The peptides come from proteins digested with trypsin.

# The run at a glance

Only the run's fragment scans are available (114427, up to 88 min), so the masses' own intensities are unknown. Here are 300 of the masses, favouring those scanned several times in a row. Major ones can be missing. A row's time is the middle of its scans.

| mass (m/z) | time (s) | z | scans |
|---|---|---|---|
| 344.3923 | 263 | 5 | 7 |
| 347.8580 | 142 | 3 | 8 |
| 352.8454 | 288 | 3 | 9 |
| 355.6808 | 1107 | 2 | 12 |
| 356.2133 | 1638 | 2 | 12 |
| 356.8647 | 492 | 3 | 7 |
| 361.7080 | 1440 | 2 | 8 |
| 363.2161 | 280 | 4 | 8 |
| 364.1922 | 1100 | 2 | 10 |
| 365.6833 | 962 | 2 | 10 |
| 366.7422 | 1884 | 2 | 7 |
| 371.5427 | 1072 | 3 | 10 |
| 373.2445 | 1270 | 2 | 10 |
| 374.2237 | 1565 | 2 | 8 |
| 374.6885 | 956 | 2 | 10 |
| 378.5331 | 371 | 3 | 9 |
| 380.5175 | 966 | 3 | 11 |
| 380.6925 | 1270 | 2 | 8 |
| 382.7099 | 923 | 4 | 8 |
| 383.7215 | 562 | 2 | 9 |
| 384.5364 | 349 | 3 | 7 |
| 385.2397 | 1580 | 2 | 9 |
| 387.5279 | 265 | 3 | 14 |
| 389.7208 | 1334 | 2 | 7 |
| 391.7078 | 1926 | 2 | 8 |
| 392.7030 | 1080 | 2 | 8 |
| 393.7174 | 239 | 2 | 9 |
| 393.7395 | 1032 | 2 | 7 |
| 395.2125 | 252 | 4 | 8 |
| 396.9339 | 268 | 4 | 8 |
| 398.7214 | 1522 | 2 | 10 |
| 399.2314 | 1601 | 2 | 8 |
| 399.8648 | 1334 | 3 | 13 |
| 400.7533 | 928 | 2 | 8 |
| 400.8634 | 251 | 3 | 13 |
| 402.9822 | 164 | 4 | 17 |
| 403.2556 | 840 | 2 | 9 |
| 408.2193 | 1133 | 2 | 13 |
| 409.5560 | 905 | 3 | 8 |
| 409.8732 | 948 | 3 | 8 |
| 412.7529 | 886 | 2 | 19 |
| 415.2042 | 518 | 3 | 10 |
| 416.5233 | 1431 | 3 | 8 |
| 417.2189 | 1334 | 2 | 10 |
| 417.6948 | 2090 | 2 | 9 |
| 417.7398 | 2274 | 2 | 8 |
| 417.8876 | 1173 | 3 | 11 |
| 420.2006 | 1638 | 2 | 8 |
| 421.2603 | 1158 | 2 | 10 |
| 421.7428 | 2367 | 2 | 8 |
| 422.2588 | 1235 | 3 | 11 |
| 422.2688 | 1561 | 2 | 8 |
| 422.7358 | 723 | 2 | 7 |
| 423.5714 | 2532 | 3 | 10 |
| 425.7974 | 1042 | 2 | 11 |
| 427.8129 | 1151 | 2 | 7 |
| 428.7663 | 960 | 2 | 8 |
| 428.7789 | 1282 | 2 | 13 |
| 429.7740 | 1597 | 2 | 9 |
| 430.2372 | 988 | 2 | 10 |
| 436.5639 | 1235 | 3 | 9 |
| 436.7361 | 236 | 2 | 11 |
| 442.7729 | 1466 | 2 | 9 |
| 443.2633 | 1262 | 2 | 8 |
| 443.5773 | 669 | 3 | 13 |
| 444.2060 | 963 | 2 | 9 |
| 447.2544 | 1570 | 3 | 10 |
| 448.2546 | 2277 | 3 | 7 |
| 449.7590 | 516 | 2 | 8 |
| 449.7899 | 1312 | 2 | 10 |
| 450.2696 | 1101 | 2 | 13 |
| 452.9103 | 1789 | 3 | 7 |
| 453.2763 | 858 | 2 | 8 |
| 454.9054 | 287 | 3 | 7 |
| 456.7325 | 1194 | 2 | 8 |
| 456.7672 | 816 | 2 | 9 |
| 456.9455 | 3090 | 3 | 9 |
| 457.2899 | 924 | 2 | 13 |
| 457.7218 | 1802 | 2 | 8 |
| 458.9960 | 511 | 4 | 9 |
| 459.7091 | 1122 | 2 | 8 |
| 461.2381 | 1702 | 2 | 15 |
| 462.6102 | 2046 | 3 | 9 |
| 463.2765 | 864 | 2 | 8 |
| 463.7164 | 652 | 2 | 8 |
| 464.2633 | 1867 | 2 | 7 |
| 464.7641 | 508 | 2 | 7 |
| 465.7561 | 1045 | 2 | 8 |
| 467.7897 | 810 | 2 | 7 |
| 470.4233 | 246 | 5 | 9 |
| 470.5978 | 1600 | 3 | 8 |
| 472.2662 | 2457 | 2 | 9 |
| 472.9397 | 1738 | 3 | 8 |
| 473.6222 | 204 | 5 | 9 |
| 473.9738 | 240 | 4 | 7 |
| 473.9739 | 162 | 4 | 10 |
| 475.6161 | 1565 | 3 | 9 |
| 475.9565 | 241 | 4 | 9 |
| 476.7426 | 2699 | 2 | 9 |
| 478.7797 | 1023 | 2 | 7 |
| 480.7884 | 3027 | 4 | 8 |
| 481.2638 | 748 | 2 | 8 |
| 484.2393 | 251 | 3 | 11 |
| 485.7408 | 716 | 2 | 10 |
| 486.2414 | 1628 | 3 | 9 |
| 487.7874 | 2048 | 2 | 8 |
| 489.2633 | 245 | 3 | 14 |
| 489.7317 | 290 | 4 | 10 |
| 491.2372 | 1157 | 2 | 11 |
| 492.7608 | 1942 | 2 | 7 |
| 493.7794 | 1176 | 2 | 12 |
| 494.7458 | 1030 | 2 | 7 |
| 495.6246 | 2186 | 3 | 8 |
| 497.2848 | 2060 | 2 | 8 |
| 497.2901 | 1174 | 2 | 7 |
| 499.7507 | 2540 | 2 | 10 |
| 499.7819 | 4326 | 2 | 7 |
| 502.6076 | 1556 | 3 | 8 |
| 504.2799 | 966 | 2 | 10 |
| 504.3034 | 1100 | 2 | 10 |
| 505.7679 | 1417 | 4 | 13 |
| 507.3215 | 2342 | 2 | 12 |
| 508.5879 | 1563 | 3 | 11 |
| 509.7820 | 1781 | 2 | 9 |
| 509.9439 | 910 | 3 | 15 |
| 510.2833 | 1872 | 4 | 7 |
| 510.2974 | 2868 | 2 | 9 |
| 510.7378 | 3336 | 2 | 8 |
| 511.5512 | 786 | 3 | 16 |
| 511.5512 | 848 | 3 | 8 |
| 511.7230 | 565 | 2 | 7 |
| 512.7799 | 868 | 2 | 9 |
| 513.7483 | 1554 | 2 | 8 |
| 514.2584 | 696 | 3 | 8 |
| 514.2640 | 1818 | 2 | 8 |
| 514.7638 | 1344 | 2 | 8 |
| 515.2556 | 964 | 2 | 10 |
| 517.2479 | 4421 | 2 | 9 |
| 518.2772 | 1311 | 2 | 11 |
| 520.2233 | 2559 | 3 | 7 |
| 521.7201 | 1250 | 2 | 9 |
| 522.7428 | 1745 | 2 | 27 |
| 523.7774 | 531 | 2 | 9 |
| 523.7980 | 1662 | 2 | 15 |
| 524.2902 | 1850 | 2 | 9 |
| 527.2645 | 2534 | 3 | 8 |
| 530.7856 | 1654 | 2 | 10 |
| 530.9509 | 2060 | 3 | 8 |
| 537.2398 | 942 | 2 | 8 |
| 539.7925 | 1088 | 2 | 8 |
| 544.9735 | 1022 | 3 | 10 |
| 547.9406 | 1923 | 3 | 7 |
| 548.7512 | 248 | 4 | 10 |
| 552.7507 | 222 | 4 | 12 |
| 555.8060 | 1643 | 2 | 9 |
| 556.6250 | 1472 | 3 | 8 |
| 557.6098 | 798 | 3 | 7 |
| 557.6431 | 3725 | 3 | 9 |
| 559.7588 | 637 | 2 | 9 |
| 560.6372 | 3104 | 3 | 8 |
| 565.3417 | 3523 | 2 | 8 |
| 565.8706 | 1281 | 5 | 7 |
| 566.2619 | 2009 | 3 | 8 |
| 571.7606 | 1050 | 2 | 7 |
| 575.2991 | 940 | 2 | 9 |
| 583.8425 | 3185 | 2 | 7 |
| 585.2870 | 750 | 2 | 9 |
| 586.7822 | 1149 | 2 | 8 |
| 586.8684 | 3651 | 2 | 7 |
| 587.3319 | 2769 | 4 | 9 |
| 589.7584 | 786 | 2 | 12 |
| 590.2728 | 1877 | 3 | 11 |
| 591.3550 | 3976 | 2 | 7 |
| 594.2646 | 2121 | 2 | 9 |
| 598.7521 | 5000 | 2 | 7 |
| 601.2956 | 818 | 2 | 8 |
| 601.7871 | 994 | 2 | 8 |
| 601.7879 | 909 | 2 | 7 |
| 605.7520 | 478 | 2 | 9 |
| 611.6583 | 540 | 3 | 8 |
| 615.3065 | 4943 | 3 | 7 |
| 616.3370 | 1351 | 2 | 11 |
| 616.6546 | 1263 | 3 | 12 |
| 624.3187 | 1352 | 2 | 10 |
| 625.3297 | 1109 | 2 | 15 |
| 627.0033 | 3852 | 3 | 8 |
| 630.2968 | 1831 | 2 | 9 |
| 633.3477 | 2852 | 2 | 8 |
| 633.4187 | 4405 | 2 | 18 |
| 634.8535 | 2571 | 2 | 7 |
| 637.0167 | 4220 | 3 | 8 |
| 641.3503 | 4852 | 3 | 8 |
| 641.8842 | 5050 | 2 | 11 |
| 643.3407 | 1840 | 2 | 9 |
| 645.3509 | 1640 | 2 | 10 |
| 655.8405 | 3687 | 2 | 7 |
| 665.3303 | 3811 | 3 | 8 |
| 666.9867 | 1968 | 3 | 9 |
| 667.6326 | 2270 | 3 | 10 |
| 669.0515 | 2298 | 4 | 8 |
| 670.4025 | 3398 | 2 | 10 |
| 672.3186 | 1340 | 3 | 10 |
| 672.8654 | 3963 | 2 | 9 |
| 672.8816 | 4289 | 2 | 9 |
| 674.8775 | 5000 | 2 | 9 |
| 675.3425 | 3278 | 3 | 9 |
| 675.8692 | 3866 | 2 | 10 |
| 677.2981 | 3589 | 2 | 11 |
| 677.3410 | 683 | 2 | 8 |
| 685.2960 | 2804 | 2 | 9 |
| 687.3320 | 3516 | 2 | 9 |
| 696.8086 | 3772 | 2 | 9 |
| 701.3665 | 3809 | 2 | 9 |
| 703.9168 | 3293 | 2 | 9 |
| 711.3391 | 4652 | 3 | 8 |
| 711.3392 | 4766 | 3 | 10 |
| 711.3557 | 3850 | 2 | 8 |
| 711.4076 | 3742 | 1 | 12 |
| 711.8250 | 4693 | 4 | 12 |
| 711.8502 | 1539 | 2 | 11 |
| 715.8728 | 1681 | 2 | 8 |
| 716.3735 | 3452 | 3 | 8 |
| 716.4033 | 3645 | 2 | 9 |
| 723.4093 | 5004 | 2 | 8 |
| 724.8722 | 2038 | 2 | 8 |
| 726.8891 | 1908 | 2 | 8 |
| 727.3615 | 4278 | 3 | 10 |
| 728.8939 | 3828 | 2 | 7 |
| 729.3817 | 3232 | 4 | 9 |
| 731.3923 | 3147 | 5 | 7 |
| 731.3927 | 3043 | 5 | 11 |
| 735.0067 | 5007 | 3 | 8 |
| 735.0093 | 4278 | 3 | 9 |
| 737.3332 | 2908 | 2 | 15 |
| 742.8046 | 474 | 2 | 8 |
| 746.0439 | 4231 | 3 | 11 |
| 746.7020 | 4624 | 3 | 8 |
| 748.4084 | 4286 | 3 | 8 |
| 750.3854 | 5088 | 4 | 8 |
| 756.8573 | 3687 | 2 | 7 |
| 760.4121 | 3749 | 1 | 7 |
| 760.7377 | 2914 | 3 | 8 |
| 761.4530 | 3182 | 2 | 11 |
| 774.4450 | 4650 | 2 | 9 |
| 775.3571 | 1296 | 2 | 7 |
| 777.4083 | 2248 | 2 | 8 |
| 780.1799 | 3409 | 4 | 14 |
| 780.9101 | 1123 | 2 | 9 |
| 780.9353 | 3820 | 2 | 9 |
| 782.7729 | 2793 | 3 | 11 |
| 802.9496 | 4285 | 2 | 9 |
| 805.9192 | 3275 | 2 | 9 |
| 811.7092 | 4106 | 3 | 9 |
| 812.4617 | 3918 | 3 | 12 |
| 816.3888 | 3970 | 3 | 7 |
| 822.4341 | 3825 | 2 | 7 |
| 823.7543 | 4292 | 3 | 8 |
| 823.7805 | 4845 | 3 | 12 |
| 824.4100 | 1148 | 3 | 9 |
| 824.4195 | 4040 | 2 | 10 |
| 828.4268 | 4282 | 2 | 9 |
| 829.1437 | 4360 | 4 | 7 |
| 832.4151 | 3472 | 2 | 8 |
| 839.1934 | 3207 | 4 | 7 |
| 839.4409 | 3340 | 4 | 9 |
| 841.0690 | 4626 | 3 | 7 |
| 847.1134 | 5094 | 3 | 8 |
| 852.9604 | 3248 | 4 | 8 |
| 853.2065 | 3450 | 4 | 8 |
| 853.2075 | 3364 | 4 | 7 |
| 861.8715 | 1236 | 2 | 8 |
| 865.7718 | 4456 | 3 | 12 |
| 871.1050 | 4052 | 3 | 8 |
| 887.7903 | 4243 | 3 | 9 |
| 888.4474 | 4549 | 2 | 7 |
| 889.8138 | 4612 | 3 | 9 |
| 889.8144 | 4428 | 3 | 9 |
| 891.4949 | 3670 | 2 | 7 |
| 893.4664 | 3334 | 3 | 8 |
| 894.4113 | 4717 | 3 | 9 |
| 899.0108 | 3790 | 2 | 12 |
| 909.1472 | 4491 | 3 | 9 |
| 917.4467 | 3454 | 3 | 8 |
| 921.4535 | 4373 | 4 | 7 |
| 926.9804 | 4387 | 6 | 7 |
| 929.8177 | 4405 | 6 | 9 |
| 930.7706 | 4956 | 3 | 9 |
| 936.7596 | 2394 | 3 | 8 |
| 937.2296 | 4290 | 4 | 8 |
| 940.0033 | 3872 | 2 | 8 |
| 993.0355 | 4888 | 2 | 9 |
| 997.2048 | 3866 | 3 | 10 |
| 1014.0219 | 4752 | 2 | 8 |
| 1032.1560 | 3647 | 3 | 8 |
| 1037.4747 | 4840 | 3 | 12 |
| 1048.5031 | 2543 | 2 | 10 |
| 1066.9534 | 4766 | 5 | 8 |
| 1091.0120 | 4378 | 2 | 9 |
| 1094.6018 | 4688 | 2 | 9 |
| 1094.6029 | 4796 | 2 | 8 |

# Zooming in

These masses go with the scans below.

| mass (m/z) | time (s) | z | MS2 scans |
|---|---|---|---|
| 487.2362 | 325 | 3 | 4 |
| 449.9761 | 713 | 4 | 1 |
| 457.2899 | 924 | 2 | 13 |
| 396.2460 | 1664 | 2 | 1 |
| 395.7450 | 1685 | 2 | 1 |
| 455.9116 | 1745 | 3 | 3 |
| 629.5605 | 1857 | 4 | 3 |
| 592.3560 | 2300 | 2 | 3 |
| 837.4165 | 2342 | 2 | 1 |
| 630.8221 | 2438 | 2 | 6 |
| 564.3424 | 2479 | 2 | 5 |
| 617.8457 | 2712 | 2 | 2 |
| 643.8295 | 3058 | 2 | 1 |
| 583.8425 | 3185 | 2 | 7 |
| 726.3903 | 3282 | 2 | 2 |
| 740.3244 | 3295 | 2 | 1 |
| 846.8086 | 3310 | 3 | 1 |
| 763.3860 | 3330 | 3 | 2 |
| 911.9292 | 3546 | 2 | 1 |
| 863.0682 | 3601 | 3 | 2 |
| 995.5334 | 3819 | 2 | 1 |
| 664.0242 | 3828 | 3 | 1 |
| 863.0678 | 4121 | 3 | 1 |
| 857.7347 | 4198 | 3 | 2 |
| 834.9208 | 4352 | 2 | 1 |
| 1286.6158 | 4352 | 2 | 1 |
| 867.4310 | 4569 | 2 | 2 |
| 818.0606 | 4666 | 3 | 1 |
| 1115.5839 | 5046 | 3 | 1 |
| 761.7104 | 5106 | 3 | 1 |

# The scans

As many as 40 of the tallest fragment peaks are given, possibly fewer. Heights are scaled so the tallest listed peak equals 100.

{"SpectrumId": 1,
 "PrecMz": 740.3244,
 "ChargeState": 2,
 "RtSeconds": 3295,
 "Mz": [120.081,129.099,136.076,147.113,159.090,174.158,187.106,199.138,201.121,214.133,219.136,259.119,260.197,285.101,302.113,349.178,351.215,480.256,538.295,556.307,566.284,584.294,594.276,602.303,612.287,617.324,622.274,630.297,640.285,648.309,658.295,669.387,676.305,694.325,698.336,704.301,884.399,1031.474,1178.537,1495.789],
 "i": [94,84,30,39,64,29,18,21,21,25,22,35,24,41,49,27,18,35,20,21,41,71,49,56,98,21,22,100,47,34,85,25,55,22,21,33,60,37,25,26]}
Interpreted peaks:
147.113	y1 +K
698.336	y6
884.399	y8 +GE
1031.474	y9 +F
1178.537	y10 +F
302.113	b2 +WD
594.276	y5-NH3
120.081	imm(F)
136.076	imm(Y)
159.090	imm(W)
Proposed sequence: WDFFGESYVDSK, 0.99

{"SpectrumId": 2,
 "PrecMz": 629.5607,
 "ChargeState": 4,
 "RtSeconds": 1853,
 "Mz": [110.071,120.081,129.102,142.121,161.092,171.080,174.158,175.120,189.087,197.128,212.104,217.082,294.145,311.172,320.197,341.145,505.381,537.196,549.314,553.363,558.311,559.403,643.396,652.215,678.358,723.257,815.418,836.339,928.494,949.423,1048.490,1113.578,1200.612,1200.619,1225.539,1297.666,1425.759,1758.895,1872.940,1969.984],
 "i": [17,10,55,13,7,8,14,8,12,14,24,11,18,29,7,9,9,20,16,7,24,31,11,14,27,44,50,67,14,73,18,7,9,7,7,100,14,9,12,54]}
Interpreted peaks:
175.120	y1 +R
549.314	y4 +LNF
678.358	y5 +E
815.418	y6 +H
928.494	y7 +L
1113.578	y10 +GGA
1200.612	y11 +S
1297.666	y12 +P
1425.759	y13 +K
1758.895	y16 +EGF
1872.940	y17 +N
1969.984	y18 +P
197.128	b2-H2O
161.092	int(TS-CO)
189.087	int(TS)
212.104	int(PN)
217.082	int(SE)
341.145	int(PNE)
110.071	imm(H)
120.081	imm(F)
Proposed sequence: ITSEDPNEGFKPSGGALHELNFR, 0.99

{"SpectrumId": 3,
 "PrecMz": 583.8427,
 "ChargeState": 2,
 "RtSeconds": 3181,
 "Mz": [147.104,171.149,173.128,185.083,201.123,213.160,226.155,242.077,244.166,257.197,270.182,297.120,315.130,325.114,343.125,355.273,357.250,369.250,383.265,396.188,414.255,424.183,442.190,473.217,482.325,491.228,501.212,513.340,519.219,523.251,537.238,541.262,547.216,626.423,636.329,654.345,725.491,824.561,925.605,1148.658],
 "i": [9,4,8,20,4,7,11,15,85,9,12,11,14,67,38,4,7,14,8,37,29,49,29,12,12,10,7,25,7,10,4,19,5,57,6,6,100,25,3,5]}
Interpreted peaks:
244.166	y2 +PK
357.250	y3 +L
513.340	y5 +VG
626.423	y6 +L
725.491	y7 +V
824.561	y8 +V
925.605	y9 +T
242.077	b3 +SN(-17.03)G
343.125	b4 +T
442.190	b5 +V
541.262	b6 +V
654.345	b7 +L
226.155	y2-H2O
325.114	b4-H2O
424.183	b5-H2O
523.251	b6-H2O
636.329	b7-H2O
315.130	a4
173.128	int(TV-CO)
201.123	int(TV)
213.160	int(VL)
270.182	int(LVG)
369.250	int(VLVG)
383.265	int(LVGL)
Proposed sequence: SN(-17.03)GTVVLVGLPK, 0.70

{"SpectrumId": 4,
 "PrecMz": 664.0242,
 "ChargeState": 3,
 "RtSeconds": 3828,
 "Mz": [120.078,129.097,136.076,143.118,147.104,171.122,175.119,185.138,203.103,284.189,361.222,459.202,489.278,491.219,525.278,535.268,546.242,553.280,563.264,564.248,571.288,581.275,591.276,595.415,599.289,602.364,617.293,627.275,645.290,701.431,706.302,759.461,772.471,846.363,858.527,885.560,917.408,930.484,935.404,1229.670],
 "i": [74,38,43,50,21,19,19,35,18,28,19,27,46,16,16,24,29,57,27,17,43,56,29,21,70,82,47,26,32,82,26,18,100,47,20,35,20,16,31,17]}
Interpreted peaks:
175.119	y1 +R
361.222	y3 +SV
489.278	y4 +Q
602.364	y5 +I
701.431	y6 +V
772.471	y7 +A
885.560	y8 +L
143.118	a2
591.276	int(PSGSYV)
136.076	imm(Y)
Proposed sequence: GIPSGSYVDASALAVIQSVR, 0.90

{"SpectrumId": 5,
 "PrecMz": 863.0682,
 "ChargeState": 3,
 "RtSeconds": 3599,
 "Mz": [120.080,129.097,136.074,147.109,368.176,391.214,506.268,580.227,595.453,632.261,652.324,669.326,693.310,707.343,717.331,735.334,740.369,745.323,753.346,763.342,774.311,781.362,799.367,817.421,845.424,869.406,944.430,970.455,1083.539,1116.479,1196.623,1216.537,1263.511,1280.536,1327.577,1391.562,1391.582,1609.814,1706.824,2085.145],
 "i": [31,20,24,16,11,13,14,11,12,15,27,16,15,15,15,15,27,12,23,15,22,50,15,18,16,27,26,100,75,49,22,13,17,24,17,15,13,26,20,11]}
Interpreted peaks:
506.268	y4
669.326	y5 +Y
740.369	y6 +A
869.406	y7 +E
970.455	y8 +T
1083.539	y9 +I
1196.623	y10 +L
368.176	b3 +MVH
652.324	b6 +NGI
781.362	b7 +E
944.430	b8 +Y
1116.479	b10 +GD
1263.511	b11 +M(+15.99)
632.261	b11++
1391.562	b12 +Q
1327.577	b12-CH4SO
136.074	imm(Y)
Proposed sequence: MVHNGIEYGDM(+15.99)QLITEAYDIMK, 0.99

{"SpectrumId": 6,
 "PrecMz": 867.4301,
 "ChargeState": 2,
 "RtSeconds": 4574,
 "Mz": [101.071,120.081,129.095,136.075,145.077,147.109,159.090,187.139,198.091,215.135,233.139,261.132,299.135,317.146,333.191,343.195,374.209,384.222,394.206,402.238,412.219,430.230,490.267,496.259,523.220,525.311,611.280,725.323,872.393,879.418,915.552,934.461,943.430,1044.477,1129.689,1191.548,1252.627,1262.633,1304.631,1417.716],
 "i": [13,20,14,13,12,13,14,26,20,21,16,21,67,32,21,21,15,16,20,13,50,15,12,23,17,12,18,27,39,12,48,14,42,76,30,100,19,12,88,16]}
Interpreted peaks:
333.191	y2 +WK
496.259	y3 +Y
611.280	y4 +D
725.323	y5 +N
872.393	y6 +F
943.430	y7 +A
1044.477	y8 +T
1191.548	y9 +F
1304.631	y10 +L
1417.716	y11 +I
317.146	b4
430.230	b5 +I
299.135	b4-H2O
412.219	b5-H2O
120.081	imm(F)
136.075	imm(Y)
159.090	imm(W)
Proposed sequence: GSATILFTAFNDYWK, 0.99

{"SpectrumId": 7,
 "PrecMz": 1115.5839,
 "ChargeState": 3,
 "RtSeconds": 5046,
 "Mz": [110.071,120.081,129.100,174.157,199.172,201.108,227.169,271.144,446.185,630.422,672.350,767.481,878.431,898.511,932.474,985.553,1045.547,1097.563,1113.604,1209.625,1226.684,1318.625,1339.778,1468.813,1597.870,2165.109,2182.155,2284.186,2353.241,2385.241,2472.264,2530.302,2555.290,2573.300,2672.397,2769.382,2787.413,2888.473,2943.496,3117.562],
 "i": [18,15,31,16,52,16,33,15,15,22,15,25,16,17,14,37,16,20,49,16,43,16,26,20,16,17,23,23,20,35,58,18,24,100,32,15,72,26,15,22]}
Interpreted peaks:
630.422	y6
767.481	y7 +H
898.511	y8 +M
985.553	y9 +S
1113.604	y10 +Q
1226.684	y11 +I
1339.778	y12 +L
1468.813	y13 +E
1597.870	y14 +E
2284.186	y20
2385.241	y21 +T
2472.264	y22 +S
2573.300	y23 +T
2672.397	y24 +V
2787.413	y25 +D
2943.496	y27 +GV
3117.562	y29 +SS
672.350	b7
2165.109	y19-H2O
2555.290	y23-H2O
2769.382	y25-H2O
110.071	imm(H)
Proposed sequence: LLSSGVDVTSTTQQESLEELIQSMHGLSLLK via the M+1 peak, 0.99

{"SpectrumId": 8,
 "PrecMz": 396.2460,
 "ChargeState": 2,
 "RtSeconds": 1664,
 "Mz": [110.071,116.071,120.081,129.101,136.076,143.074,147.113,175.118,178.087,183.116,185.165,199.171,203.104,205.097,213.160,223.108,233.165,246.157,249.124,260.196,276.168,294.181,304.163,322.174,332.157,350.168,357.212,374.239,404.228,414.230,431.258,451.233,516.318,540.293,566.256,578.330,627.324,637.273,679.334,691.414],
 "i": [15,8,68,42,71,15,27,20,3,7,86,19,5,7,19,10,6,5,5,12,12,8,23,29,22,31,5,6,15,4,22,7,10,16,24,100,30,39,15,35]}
Interpreted peaks:
147.113	y1 +K
260.196	y2 +L
374.239	y3 +N
431.258	y4 +G
578.330	y5 +F
691.414	y6 +L
213.160	b2 +VL
129.101	y1-H2O
357.212	y3-NH3
414.230	y4-NH3
185.165	a2
205.097	int(FG)
120.081	imm(F)
Proposed sequence: VLFGNLK via the M+1 peak, 0.99

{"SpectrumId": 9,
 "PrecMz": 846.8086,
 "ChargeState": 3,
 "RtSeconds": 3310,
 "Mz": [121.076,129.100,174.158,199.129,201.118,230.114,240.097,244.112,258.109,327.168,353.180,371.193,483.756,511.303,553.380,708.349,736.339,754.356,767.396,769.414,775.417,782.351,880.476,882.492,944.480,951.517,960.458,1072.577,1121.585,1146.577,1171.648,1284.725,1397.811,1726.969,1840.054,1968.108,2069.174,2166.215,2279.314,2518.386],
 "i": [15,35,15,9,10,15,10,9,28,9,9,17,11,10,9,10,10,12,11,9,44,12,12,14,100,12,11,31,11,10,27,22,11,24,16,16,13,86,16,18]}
Interpreted peaks:
944.480	y9
1072.577	y10 +K
1171.648	y11 +V
1284.725	y12 +I
1397.811	y13 +I
1726.969	y16 +SLE
1840.054	y17 +L
1968.108	y18 +Q
2069.174	y19 +T
2166.215	y20 +P
2279.314	y21 +L
258.109	b2 +QE
371.193	b3 +L
240.097	b2-H2O
353.180	b3-H2O
1121.585	b10-H2O
230.114	a2
327.168	int(PTQ)
Proposed sequence: QELPTQLSLEIIVKPAEGVQSTR via the M+2 peak, 0.99

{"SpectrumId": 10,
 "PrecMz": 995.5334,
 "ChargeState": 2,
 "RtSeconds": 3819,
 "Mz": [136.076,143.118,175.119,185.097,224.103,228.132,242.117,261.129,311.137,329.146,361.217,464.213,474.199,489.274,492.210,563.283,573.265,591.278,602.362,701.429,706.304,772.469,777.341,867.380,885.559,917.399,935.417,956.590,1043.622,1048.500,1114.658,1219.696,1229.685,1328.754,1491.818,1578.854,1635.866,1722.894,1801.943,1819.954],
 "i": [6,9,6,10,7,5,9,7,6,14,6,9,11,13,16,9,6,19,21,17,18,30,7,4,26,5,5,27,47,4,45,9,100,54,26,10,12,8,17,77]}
The same neutral mass as scan 4, in a different charge state and at about the same time. Shared peaks include scan 4's y1, y3, y4, y5, y6, y7 and y8.
Interpreted peaks:
175.119	y1 +R
361.217	y3 +SV
489.274	y4 +Q
602.362	y5 +I
701.429	y6 +V
772.469	y7 +A
885.559	y8 +L
956.590	y9 +A
1043.622	y10 +S
1114.658	y11 +A
1229.685	y12 +D
1328.754	y13 +V
1491.818	y14 +Y
1578.854	y15 +S
1635.866	y16 +G
1722.894	y17 +S
1819.954	y18 +P
1801.943	y18-H2O
143.118	a2
329.146	int(PSGS)
492.210	int(PSGSY)
591.278	int(PSGSYV)
136.076	imm(Y)
Proposed sequence: GIPSGSYVDASALAVIQSVR, 0.99

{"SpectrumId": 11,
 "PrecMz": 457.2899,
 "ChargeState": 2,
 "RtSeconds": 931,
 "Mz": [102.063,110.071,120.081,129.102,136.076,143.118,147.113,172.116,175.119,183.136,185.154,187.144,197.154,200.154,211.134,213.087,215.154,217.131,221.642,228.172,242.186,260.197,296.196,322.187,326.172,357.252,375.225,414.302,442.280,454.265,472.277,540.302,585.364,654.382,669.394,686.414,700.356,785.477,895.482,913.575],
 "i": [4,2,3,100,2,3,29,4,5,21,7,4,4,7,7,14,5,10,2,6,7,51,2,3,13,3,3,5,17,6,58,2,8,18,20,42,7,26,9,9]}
Interpreted peaks:
147.113	y1 +K
260.197	y2 +L
375.225	y3 +D
472.277	y4 +P
585.364	y5 +L
686.414	y6 +T
785.477	y7 +V
228.172	b2 +KV
654.382	b6
129.102	y1-H2O
242.186	y2-H2O
454.265	y4-H2O
669.394	y6-NH3
913.575	precursor
213.087	int(PD)
326.172	int(LPD)
Proposed sequence: KVTLPDLK, 0.99

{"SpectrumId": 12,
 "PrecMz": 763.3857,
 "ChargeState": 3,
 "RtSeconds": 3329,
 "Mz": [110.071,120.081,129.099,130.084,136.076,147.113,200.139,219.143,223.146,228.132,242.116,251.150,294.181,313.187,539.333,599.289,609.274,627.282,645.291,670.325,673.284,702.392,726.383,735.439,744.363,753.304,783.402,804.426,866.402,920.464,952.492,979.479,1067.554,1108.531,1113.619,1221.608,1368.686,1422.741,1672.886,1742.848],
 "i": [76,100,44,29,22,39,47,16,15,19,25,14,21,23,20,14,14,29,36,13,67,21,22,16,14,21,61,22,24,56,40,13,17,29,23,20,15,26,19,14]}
Interpreted peaks:
147.113	y1 +K
294.181	y2 +F
726.383	y6
783.402	y7 +G
920.464	y8 +H
1422.741	y12
1672.886	y14 +HI
866.402	b8
979.479	b9 +L
1108.531	b10 +E
1221.608	b11 +L
1368.686	b12 +F
744.363	b13-H2O++
1742.848	b16-H2O
251.150	int(LH)
110.071	imm(H)
120.081	imm(F)
136.076	imm(Y)
Proposed sequence: GSDENLHILELFHGPTYAFK, 0.99

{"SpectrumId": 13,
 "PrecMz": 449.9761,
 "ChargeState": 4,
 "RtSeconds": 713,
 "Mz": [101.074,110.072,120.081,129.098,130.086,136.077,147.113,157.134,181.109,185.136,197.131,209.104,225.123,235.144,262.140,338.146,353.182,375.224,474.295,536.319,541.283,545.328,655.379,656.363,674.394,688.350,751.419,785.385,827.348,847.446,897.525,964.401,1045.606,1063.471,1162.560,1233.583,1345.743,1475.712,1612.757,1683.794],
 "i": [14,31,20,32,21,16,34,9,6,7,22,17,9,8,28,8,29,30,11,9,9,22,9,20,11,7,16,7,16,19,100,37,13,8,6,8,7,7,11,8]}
Interpreted peaks:
147.113	y1 +K
827.348	y7
964.401	y8 +H
1063.471	y9 +V
1162.560	y10 +V
1233.583	y11 +A
1475.712	y13 +EI
1612.757	y14 +H
1683.794	y15 +A
130.086	y1-NH3
541.283	b10-H2O++
157.134	a2
338.146	int(AHE)
110.072	imm(H)
120.081	imm(F)
Proposed sequence: IAHEIAVVHEDDSSFK, 0.99

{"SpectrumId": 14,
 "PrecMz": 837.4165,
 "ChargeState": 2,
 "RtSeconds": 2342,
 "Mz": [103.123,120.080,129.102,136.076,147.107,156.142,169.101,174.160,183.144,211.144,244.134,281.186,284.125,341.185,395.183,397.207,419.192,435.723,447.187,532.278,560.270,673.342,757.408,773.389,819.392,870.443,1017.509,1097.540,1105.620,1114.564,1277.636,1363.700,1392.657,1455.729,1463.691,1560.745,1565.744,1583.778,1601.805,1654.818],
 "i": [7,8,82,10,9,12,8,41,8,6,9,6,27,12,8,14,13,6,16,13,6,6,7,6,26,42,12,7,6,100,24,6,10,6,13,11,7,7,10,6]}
Interpreted peaks:
773.389	y6
870.443	y7 +P
435.723	y7++
1017.509	y8 +F
1114.564	y9 +P
1277.636	y10 +Y
1392.657	y11 +D
1463.691	y12 +A
1560.745	y13 +P
211.144	b2 +IP
397.207	b4 +AD
560.270	b5 +Y
1097.540	y9-NH3
532.278	a5
284.125	int(PAD)
447.187	int(PADY)
120.080	imm(F)
136.076	imm(Y)
Proposed sequence: IPADYPFPQELNNR, 0.99

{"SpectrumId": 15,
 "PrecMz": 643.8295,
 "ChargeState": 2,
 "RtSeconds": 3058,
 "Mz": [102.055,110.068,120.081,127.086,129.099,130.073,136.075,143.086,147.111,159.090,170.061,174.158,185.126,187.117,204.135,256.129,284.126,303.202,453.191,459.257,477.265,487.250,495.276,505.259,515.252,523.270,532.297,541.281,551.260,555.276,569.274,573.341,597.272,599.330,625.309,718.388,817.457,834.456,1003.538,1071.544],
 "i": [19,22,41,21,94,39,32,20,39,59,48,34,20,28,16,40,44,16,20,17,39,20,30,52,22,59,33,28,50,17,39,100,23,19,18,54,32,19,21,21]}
Interpreted peaks:
147.111	y1 +K
204.135	y2 +G
303.202	y3 +V
718.388	y6 +WTQ
817.457	y7 +V
1003.538	y8 +W
284.126	b2 +(+26.02)-QE
569.274	b4 +WV
551.260	b4-H2O
127.086	a1
256.129	a2
541.281	a4
102.055	imm(E)
159.090	imm(W)
Proposed sequence: (+26.02)-QEWVWTQVGK, 0.90

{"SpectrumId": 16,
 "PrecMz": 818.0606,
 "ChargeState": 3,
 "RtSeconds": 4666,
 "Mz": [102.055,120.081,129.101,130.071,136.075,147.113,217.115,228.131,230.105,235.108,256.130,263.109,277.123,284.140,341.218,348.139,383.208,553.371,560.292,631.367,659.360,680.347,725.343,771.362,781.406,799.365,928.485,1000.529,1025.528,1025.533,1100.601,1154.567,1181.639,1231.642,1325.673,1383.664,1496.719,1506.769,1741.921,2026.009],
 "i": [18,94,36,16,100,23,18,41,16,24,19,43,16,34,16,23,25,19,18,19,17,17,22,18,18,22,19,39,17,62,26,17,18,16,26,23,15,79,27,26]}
Interpreted peaks:
147.113	y1 +K
781.406	y6
928.485	y7 +F
1025.528	y8 +P
1154.567	y9 +E
1383.664	y11 +ND
1496.719	y12 +L
2026.009	y16
129.101	y1-H2O
235.108	a2
383.208	int(PWV)
102.055	imm(E)
120.081	imm(F)
136.075	imm(Y)
Proposed sequence: FDYPWVFLNDEPFTEEFKK via the M+1 peak, 0.90

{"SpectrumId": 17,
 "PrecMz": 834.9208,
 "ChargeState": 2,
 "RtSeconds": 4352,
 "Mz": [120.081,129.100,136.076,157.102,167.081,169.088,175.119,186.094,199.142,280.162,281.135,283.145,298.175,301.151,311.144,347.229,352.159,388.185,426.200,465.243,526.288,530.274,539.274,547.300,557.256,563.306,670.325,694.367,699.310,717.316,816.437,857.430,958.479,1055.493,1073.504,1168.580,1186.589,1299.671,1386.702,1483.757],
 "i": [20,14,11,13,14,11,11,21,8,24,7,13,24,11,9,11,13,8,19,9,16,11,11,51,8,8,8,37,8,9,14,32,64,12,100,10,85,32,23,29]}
Interpreted peaks:
175.119	y1 +R
547.300	y4 +PQF
694.367	y5 +F
857.430	y6 +Y
958.479	y7 +T
1073.504	y8 +D
1186.589	y9 +L
1299.671	y10 +L
1386.702	y11 +S
1483.757	y12 +P
530.274	y4-NH3
1055.493	y8-H2O
1168.580	y9-H2O
352.159	b4-H2O
465.243	b5-H2O
298.175	int(PSL)
526.288	int(PSLLD)
120.081	imm(F)
136.076	imm(Y)
Proposed sequence: ANPSLLDTYFPQFR, 0.99

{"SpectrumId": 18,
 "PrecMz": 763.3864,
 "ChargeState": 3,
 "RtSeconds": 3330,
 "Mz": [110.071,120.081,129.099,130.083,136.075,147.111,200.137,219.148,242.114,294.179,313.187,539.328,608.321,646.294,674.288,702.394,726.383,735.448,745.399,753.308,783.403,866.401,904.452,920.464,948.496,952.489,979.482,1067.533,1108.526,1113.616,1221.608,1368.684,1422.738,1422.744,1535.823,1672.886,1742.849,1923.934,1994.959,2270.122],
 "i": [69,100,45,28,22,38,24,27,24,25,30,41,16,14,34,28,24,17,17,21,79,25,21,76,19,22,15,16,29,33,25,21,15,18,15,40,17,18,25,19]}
Same precursor as scan 12 and at about the same time. Shared peaks include scan 12's b12, y1, y2, y6, y7, y8, y12 and y14.
Interpreted peaks:
147.111	y1 +K
294.179	y2 +F
726.383	y6
783.403	y7 +G
920.464	y8 +H
1067.533	y9 +F
1422.744	y12 +LEL
1535.823	y13 +I
1672.886	y14 +H
753.308	b7
866.401	b8 +I
979.482	b9 +L
1108.526	b10 +E
1221.608	b11 +L
1368.684	b12 +F
1923.934	b17
1994.959	b18 +A
1742.849	b16-H2O
110.071	imm(H)
120.081	imm(F)
136.075	imm(Y)
Proposed sequence: GSDENLHILELFHGPTYAFK, 0.99

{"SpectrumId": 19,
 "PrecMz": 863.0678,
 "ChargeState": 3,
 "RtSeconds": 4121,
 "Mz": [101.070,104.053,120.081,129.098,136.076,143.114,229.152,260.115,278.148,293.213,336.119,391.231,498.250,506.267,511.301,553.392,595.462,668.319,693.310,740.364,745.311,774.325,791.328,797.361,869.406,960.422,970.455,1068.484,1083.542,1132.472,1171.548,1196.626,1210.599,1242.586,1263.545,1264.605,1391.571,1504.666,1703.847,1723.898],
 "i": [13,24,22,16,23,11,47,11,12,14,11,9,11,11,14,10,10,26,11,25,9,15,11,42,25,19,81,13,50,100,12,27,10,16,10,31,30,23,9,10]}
The same precursor as scan 5, but 9 min later. A modification may sit on another residue here, which would move the fragments between the two sites. Shared peaks include scan 5's b12, y4, y6, y7, y8, y9 and y10.
Interpreted peaks:
506.267	y4
740.364	y6 +AY
869.406	y7 +E
970.455	y8 +T
1083.542	y9 +I
1196.626	y10 +L
668.319	b6
797.361	b7 +E
960.422	b8 +Y
1132.472	b10 +GD
1391.571	b12 +MQ
1504.666	b13 +L
336.119	int(YGD)
101.070	imm(Q)
104.053	imm(M)
136.076	imm(Y)
Proposed sequence: M(+15.99)VHNGIEYGDMQLITEAYDIMK, 0.99

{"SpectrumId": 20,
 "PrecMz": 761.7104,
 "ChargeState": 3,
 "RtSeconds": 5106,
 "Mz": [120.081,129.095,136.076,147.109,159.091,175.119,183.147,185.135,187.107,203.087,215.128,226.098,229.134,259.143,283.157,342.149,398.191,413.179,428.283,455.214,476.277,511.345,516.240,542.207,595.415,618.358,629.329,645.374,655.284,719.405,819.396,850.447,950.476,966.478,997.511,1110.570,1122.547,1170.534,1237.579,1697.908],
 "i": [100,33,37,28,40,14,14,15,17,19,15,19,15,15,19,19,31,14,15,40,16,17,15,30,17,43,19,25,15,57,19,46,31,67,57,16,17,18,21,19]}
Interpreted peaks:
175.119	y1 +R
618.358	y6
719.405	y7 +T
850.447	y8 +M
997.511	y9 +F
516.240	b4
629.329	b5 +I
1170.534	b10
259.143	y2-NH3
455.214	int(IPED)
542.207	int(PEDAE)
120.081	imm(F)
159.091	imm(W)
Proposed sequence: WSELIPEDAEIFMTGLATTR via the M+3 peak, 0.90

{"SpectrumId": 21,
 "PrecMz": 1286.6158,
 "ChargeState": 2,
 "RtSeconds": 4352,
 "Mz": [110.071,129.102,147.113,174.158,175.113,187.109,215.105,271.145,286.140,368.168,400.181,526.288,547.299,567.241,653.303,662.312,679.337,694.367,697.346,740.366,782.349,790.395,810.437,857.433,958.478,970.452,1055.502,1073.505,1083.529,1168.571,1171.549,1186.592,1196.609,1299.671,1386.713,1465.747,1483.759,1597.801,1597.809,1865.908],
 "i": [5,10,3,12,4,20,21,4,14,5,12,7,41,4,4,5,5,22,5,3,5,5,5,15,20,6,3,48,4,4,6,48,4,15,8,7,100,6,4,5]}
Relative to scan 19, the neutral mass is about 14.96 Da lighter. The peaks in common include that scan's y6, y8, y9 and y10.
Interpreted peaks:
147.113	y1 +K
740.366	y6
970.452	y8 +TE
1083.529	y9 +I
1196.609	y10 +L
1171.549	y20++
368.168	b3 +MVH
653.303	b6 +N(+0.98)GI
782.349	b7 +E
129.102	y1-H2O
110.071	imm(H)
Proposed sequence: MVHN(+0.98)GIEYGDMQLITEAYDIMK, 0.70

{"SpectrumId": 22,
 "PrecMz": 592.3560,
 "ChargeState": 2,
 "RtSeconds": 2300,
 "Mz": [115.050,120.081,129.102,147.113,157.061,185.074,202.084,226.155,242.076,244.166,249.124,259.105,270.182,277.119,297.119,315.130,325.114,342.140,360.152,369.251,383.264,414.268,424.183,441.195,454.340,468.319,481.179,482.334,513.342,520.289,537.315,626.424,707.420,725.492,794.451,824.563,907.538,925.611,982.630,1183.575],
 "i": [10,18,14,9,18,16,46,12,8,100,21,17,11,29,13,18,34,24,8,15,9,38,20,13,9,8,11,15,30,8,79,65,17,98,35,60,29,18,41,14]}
Interpreted peaks:
147.113	y1 +K
244.166	y2 +P
414.268	y4 +GL
513.342	y5 +V
626.424	y6 +L
725.492	y7 +V
824.563	y8 +V
925.611	y9 +T
982.630	y10 +G
202.084	b2 +SN
259.105	b3 +G
360.152	b4 +T
129.102	y1-H2O
226.155	y2-H2O
242.076	b3-NH3
342.140	b4-H2O
270.182	int(LVG)
369.251	int(VLVG)
383.264	int(LVGL)
Proposed sequence: SNGTVVLVGLPK, 0.99

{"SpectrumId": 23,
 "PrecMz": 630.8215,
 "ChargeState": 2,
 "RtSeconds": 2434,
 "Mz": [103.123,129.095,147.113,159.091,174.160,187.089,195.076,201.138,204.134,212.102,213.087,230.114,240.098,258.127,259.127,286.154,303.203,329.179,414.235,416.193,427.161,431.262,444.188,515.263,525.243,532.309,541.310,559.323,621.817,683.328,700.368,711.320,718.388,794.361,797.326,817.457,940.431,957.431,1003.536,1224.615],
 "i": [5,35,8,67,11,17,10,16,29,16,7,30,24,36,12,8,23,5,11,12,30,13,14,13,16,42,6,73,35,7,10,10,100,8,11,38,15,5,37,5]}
Relative to scan 15, the neutral mass is about 26.02 Da lighter. The peaks in common include that scan's y1, y2, y3, y6, y7 and y8.
Interpreted peaks:
147.113	y1 +K
204.134	y2 +G
303.203	y3 +V
431.262	y4 +Q
532.309	y5 +T
718.388	y6 +W
817.457	y7 +V
1003.536	y8 +W
444.188	b3 +QEW
414.235	y4-NH3
240.098	b2-H2O
427.161	b3-NH3
525.243	b4-H2O
711.320	b5-H2O
940.431	b7-H2O
230.114	a2
416.193	a3
621.817	precursor-H2O++
286.154	int(WV)
329.179	int(TQV)
515.263	int(VWTQ)
159.091	imm(W)
Proposed sequence: QEWVWTQVGK, 0.99

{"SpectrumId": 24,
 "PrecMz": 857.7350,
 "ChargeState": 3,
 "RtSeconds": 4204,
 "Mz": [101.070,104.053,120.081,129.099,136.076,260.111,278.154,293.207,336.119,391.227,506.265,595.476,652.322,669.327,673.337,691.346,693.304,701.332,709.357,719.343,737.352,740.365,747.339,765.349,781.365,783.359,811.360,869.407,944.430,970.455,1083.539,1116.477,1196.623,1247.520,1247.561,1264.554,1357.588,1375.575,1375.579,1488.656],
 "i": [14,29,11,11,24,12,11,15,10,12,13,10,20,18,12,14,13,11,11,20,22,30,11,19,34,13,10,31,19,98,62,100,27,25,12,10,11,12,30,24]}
Against scan 19, this peptide measures about 16.00 Da lighter. Shared peaks include that scan's y4, y6, y7, y8, y9 and y10. Moved by the same mass: scan 19's b6 to 652.322, b7 to 781.365, b8 to 944.430, b10 to 1116.477, b12 to 1375.579.
Interpreted peaks:
278.154	y2 +MK
506.265	y4 +DI
669.327	y5 +Y
740.365	y6 +A
869.407	y7 +E
970.455	y8 +T
1083.539	y9 +I
1196.623	y10 +L
652.322	b6
781.365	b7 +E
944.430	b8 +Y
1116.477	b10 +GD
1247.520	b11 +M
1375.579	b12 +Q
1488.656	b13 +L
336.119	int(YGD)
101.070	imm(Q)
104.053	imm(M)
136.076	imm(Y)
Proposed sequence: MVHNGIEYGDMQLITEAYDIMK, 0.99

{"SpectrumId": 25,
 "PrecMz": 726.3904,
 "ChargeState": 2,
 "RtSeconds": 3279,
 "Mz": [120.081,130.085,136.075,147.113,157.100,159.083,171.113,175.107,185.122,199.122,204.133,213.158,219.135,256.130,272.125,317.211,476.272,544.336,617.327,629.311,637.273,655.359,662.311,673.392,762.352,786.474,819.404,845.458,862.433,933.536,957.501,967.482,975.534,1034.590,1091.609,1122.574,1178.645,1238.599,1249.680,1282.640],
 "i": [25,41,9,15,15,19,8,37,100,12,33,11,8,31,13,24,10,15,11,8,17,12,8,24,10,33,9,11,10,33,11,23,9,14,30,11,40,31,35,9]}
Interpreted peaks:
147.113	y1 +K
204.133	y2 +G
544.336	y5 +NII
673.392	y6 +E
786.474	y7 +L
933.536	y8 +F
1034.590	y9 +T
1091.609	y10 +G
1178.645	y11 +S
1249.680	y12 +A
130.085	y1-NH3
256.130	b3-H2O
175.107	a2
171.113	int(IG)
120.081	imm(F)
Proposed sequence: TTASGTFLENIIGK, 0.99

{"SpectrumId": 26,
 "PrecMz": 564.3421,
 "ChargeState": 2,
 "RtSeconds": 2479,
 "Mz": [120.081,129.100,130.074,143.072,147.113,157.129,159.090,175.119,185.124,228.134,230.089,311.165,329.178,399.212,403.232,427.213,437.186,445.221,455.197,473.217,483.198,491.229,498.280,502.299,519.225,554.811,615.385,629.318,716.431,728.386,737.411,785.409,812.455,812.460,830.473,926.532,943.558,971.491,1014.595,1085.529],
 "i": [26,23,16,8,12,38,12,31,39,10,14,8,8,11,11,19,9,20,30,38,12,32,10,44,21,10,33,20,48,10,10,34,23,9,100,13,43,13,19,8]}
Interpreted peaks:
175.119	y1 +R
403.232	y3 +ID
502.299	y4 +V
615.385	y5 +I
716.431	y6 +T
830.473	y7 +N
943.558	y8 +I
1014.595	y9 +A
812.460	y7-H2O
926.532	y8-NH3
Proposed sequence: LAINTIVIDR, 0.99

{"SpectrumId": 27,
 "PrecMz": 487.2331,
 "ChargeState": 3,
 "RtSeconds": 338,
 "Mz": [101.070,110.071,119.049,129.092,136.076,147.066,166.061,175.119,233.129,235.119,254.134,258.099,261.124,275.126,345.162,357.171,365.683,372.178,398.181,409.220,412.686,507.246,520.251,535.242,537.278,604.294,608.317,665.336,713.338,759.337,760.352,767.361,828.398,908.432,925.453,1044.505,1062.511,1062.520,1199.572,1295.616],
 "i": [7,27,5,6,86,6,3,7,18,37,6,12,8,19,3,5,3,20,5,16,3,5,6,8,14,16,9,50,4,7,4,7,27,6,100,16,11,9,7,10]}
Interpreted peaks:
175.119	y1 +R
409.220	y3 +YA
537.278	y4 +Q
608.317	y5 +A
665.336	y6 +G
828.398	y7 +Y
925.453	y8 +P
1062.511	y9 +H
1199.572	y10 +H
261.124	b2 +YP
398.181	b3 +H
535.242	b4 +H
520.251	y4-NH3
908.432	y8-NH3
233.129	a2
507.246	a4
235.119	int(PH)
275.126	int(HH)
372.178	int(PHH)
101.070	imm(Q)
110.071	imm(H)
136.076	imm(Y)
Proposed sequence: YPHHPYGAQYAR, 0.99

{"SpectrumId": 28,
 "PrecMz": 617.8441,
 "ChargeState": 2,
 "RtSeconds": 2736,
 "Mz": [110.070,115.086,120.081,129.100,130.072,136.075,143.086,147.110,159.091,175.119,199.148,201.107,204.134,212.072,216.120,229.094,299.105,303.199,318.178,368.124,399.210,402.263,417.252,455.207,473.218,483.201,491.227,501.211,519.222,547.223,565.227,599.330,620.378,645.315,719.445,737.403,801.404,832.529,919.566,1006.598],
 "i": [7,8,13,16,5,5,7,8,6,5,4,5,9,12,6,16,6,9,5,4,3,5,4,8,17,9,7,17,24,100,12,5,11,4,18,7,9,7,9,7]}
Interpreted peaks:
204.134	y2 +GK
303.199	y3 +V
402.263	y4 +V
620.378	y6 +AF
719.445	y7 +V
832.529	y8 +I
919.566	y9 +S
1006.598	y10 +S
229.094	b2 +NN
417.252	int(VAFV)
120.081	imm(F)
Proposed sequence: NNSSIVAFVVGK, 0.99

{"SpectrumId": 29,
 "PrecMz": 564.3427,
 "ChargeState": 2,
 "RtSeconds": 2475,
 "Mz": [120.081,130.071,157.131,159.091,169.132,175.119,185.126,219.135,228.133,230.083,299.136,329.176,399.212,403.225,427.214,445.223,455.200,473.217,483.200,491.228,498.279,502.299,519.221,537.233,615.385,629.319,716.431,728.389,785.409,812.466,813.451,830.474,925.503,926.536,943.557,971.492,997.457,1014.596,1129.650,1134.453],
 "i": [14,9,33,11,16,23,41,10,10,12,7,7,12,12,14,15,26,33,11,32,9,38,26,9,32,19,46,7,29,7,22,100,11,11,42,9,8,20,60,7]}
Same precursor as scan 26 and at about the same time. Recurring here: that scan's y1, y3, y4, y5, y6, y7, y8 and y9.
Interpreted peaks:
175.119	y1 +R
403.225	y3 +ID
502.299	y4 +V
615.385	y5 +I
716.431	y6 +T
830.474	y7 +N
943.557	y8 +I
1014.596	y9 +A
185.126	b2 +LA
812.466	y7-H2O
813.451	y7-NH3
926.536	y8-NH3
228.133	int(IN)
Proposed sequence: LAINTIVIDR, 0.99

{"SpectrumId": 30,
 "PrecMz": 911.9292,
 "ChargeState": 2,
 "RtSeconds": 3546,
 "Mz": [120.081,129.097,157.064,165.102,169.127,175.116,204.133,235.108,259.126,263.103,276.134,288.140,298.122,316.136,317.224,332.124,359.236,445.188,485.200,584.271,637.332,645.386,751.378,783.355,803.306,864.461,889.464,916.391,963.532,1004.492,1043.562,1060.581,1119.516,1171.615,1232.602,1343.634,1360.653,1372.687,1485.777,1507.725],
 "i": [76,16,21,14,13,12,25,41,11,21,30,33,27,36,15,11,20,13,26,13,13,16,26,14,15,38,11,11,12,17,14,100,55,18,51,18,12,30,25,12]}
Interpreted peaks:
204.133	y2 +GK
317.224	y3 +L
645.386	y6 +TNL
889.464	y8 +ED
1004.492	y9 +D
1119.516	y10 +D
1232.602	y11 +L
1360.653	y12 +Q
1507.725	y13 +F
1343.634	y12-NH3
298.122	b2-H2O
445.188	b3-H2O
916.391	b7-H2O
120.081	imm(F)
Proposed sequence: EWFQLDDEDTNLLGK, 0.99

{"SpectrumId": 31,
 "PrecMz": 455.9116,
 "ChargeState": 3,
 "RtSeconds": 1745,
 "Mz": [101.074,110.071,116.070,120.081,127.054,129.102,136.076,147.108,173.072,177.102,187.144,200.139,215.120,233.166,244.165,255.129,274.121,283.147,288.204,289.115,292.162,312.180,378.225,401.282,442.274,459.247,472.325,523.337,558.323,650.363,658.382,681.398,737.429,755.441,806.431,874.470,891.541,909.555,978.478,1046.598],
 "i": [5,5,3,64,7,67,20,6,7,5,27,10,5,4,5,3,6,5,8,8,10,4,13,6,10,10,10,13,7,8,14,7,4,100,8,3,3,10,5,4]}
Interpreted peaks:
288.204	y2 +LR
401.282	y3 +I
472.325	y4 +A
658.382	y6 +GE
755.441	y7 +P
378.225	y7++
442.274	y8++ +K
1046.598	y9 +Y
737.429	y7-H2O
120.081	imm(F)
136.076	imm(Y)
Proposed sequence: DGFYKPGEAILR, 0.99

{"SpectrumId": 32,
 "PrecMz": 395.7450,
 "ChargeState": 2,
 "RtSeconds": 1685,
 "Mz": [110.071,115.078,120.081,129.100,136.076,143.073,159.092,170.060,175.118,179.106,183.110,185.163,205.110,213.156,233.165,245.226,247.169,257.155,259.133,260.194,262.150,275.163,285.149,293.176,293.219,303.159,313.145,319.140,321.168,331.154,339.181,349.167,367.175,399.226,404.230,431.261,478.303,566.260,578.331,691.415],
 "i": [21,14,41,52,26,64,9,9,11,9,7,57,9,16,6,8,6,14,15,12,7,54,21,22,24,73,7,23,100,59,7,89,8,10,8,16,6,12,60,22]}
Interpreted peaks:
260.194	y2 +LK
431.261	y4 +GN
578.331	y5 +F
691.415	y6 +L
213.156	b2 +VL
185.163	a2
319.140	int(FGN)
120.081	imm(F)
Proposed sequence: VLFGNLK, 0.70

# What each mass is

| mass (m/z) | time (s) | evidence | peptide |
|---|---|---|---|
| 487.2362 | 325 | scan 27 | YPHHPYGAQYAR |
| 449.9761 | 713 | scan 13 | IAHEIAVVHEDDSSFK |
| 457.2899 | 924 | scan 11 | KVTLPDLK |
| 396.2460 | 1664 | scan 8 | VLFGNLK via the M+1 peak |
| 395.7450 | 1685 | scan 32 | VLFGNLK (uncertain) |
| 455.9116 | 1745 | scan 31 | DGFYKPGEAILR |
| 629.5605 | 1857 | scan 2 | ITSEDPNEGFKPSGGALHELNFR |
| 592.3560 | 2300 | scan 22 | SNGTVVLVGLPK |
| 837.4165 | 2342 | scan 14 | IPADYPFPQELNNR |
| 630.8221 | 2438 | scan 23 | QEWVWTQVGK |
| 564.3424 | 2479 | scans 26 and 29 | LAINTIVIDR |
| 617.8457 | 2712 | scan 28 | NNSSIVAFVVGK |
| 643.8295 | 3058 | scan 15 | (+26.02)-QEWVWTQVGK |
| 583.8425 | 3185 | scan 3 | SN(-17.03)GTVVLVGLPK (uncertain) |
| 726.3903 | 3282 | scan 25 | TTASGTFLENIIGK |
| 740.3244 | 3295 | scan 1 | WDFFGESYVDSK |
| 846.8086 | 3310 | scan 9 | QELPTQLSLEIIVKPAEGVQSTR via the M+2 peak |
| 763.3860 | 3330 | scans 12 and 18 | GSDENLHILELFHGPTYAFK |
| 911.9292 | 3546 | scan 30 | EWFQLDDEDTNLLGK |
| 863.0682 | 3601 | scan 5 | MVHNGIEYGDM(+15.99)QLITEAYDIMK |
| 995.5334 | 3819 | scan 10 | GIPSGSYVDASALAVIQSVR |
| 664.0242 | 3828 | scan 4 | GIPSGSYVDASALAVIQSVR |
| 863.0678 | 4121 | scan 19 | M(+15.99)VHNGIEYGDMQLITEAYDIMK |
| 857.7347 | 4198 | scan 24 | MVHNGIEYGDMQLITEAYDIMK |
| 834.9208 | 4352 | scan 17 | ANPSLLDTYFPQFR |
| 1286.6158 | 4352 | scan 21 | MVHN(+0.98)GIEYGDMQLITEAYDIMK (uncertain) |
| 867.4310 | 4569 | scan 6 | GSATILFTAFNDYWK |
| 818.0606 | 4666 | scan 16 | FDYPWVFLNDEPFTEEFKK via the M+1 peak |
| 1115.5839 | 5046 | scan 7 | LLSSGVDVTSTTQQESLEELIQSMHGLSLLK via the M+1 peak |
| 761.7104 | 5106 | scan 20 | WSELIPEDAEIFMTGLATTR via the M+3 peak |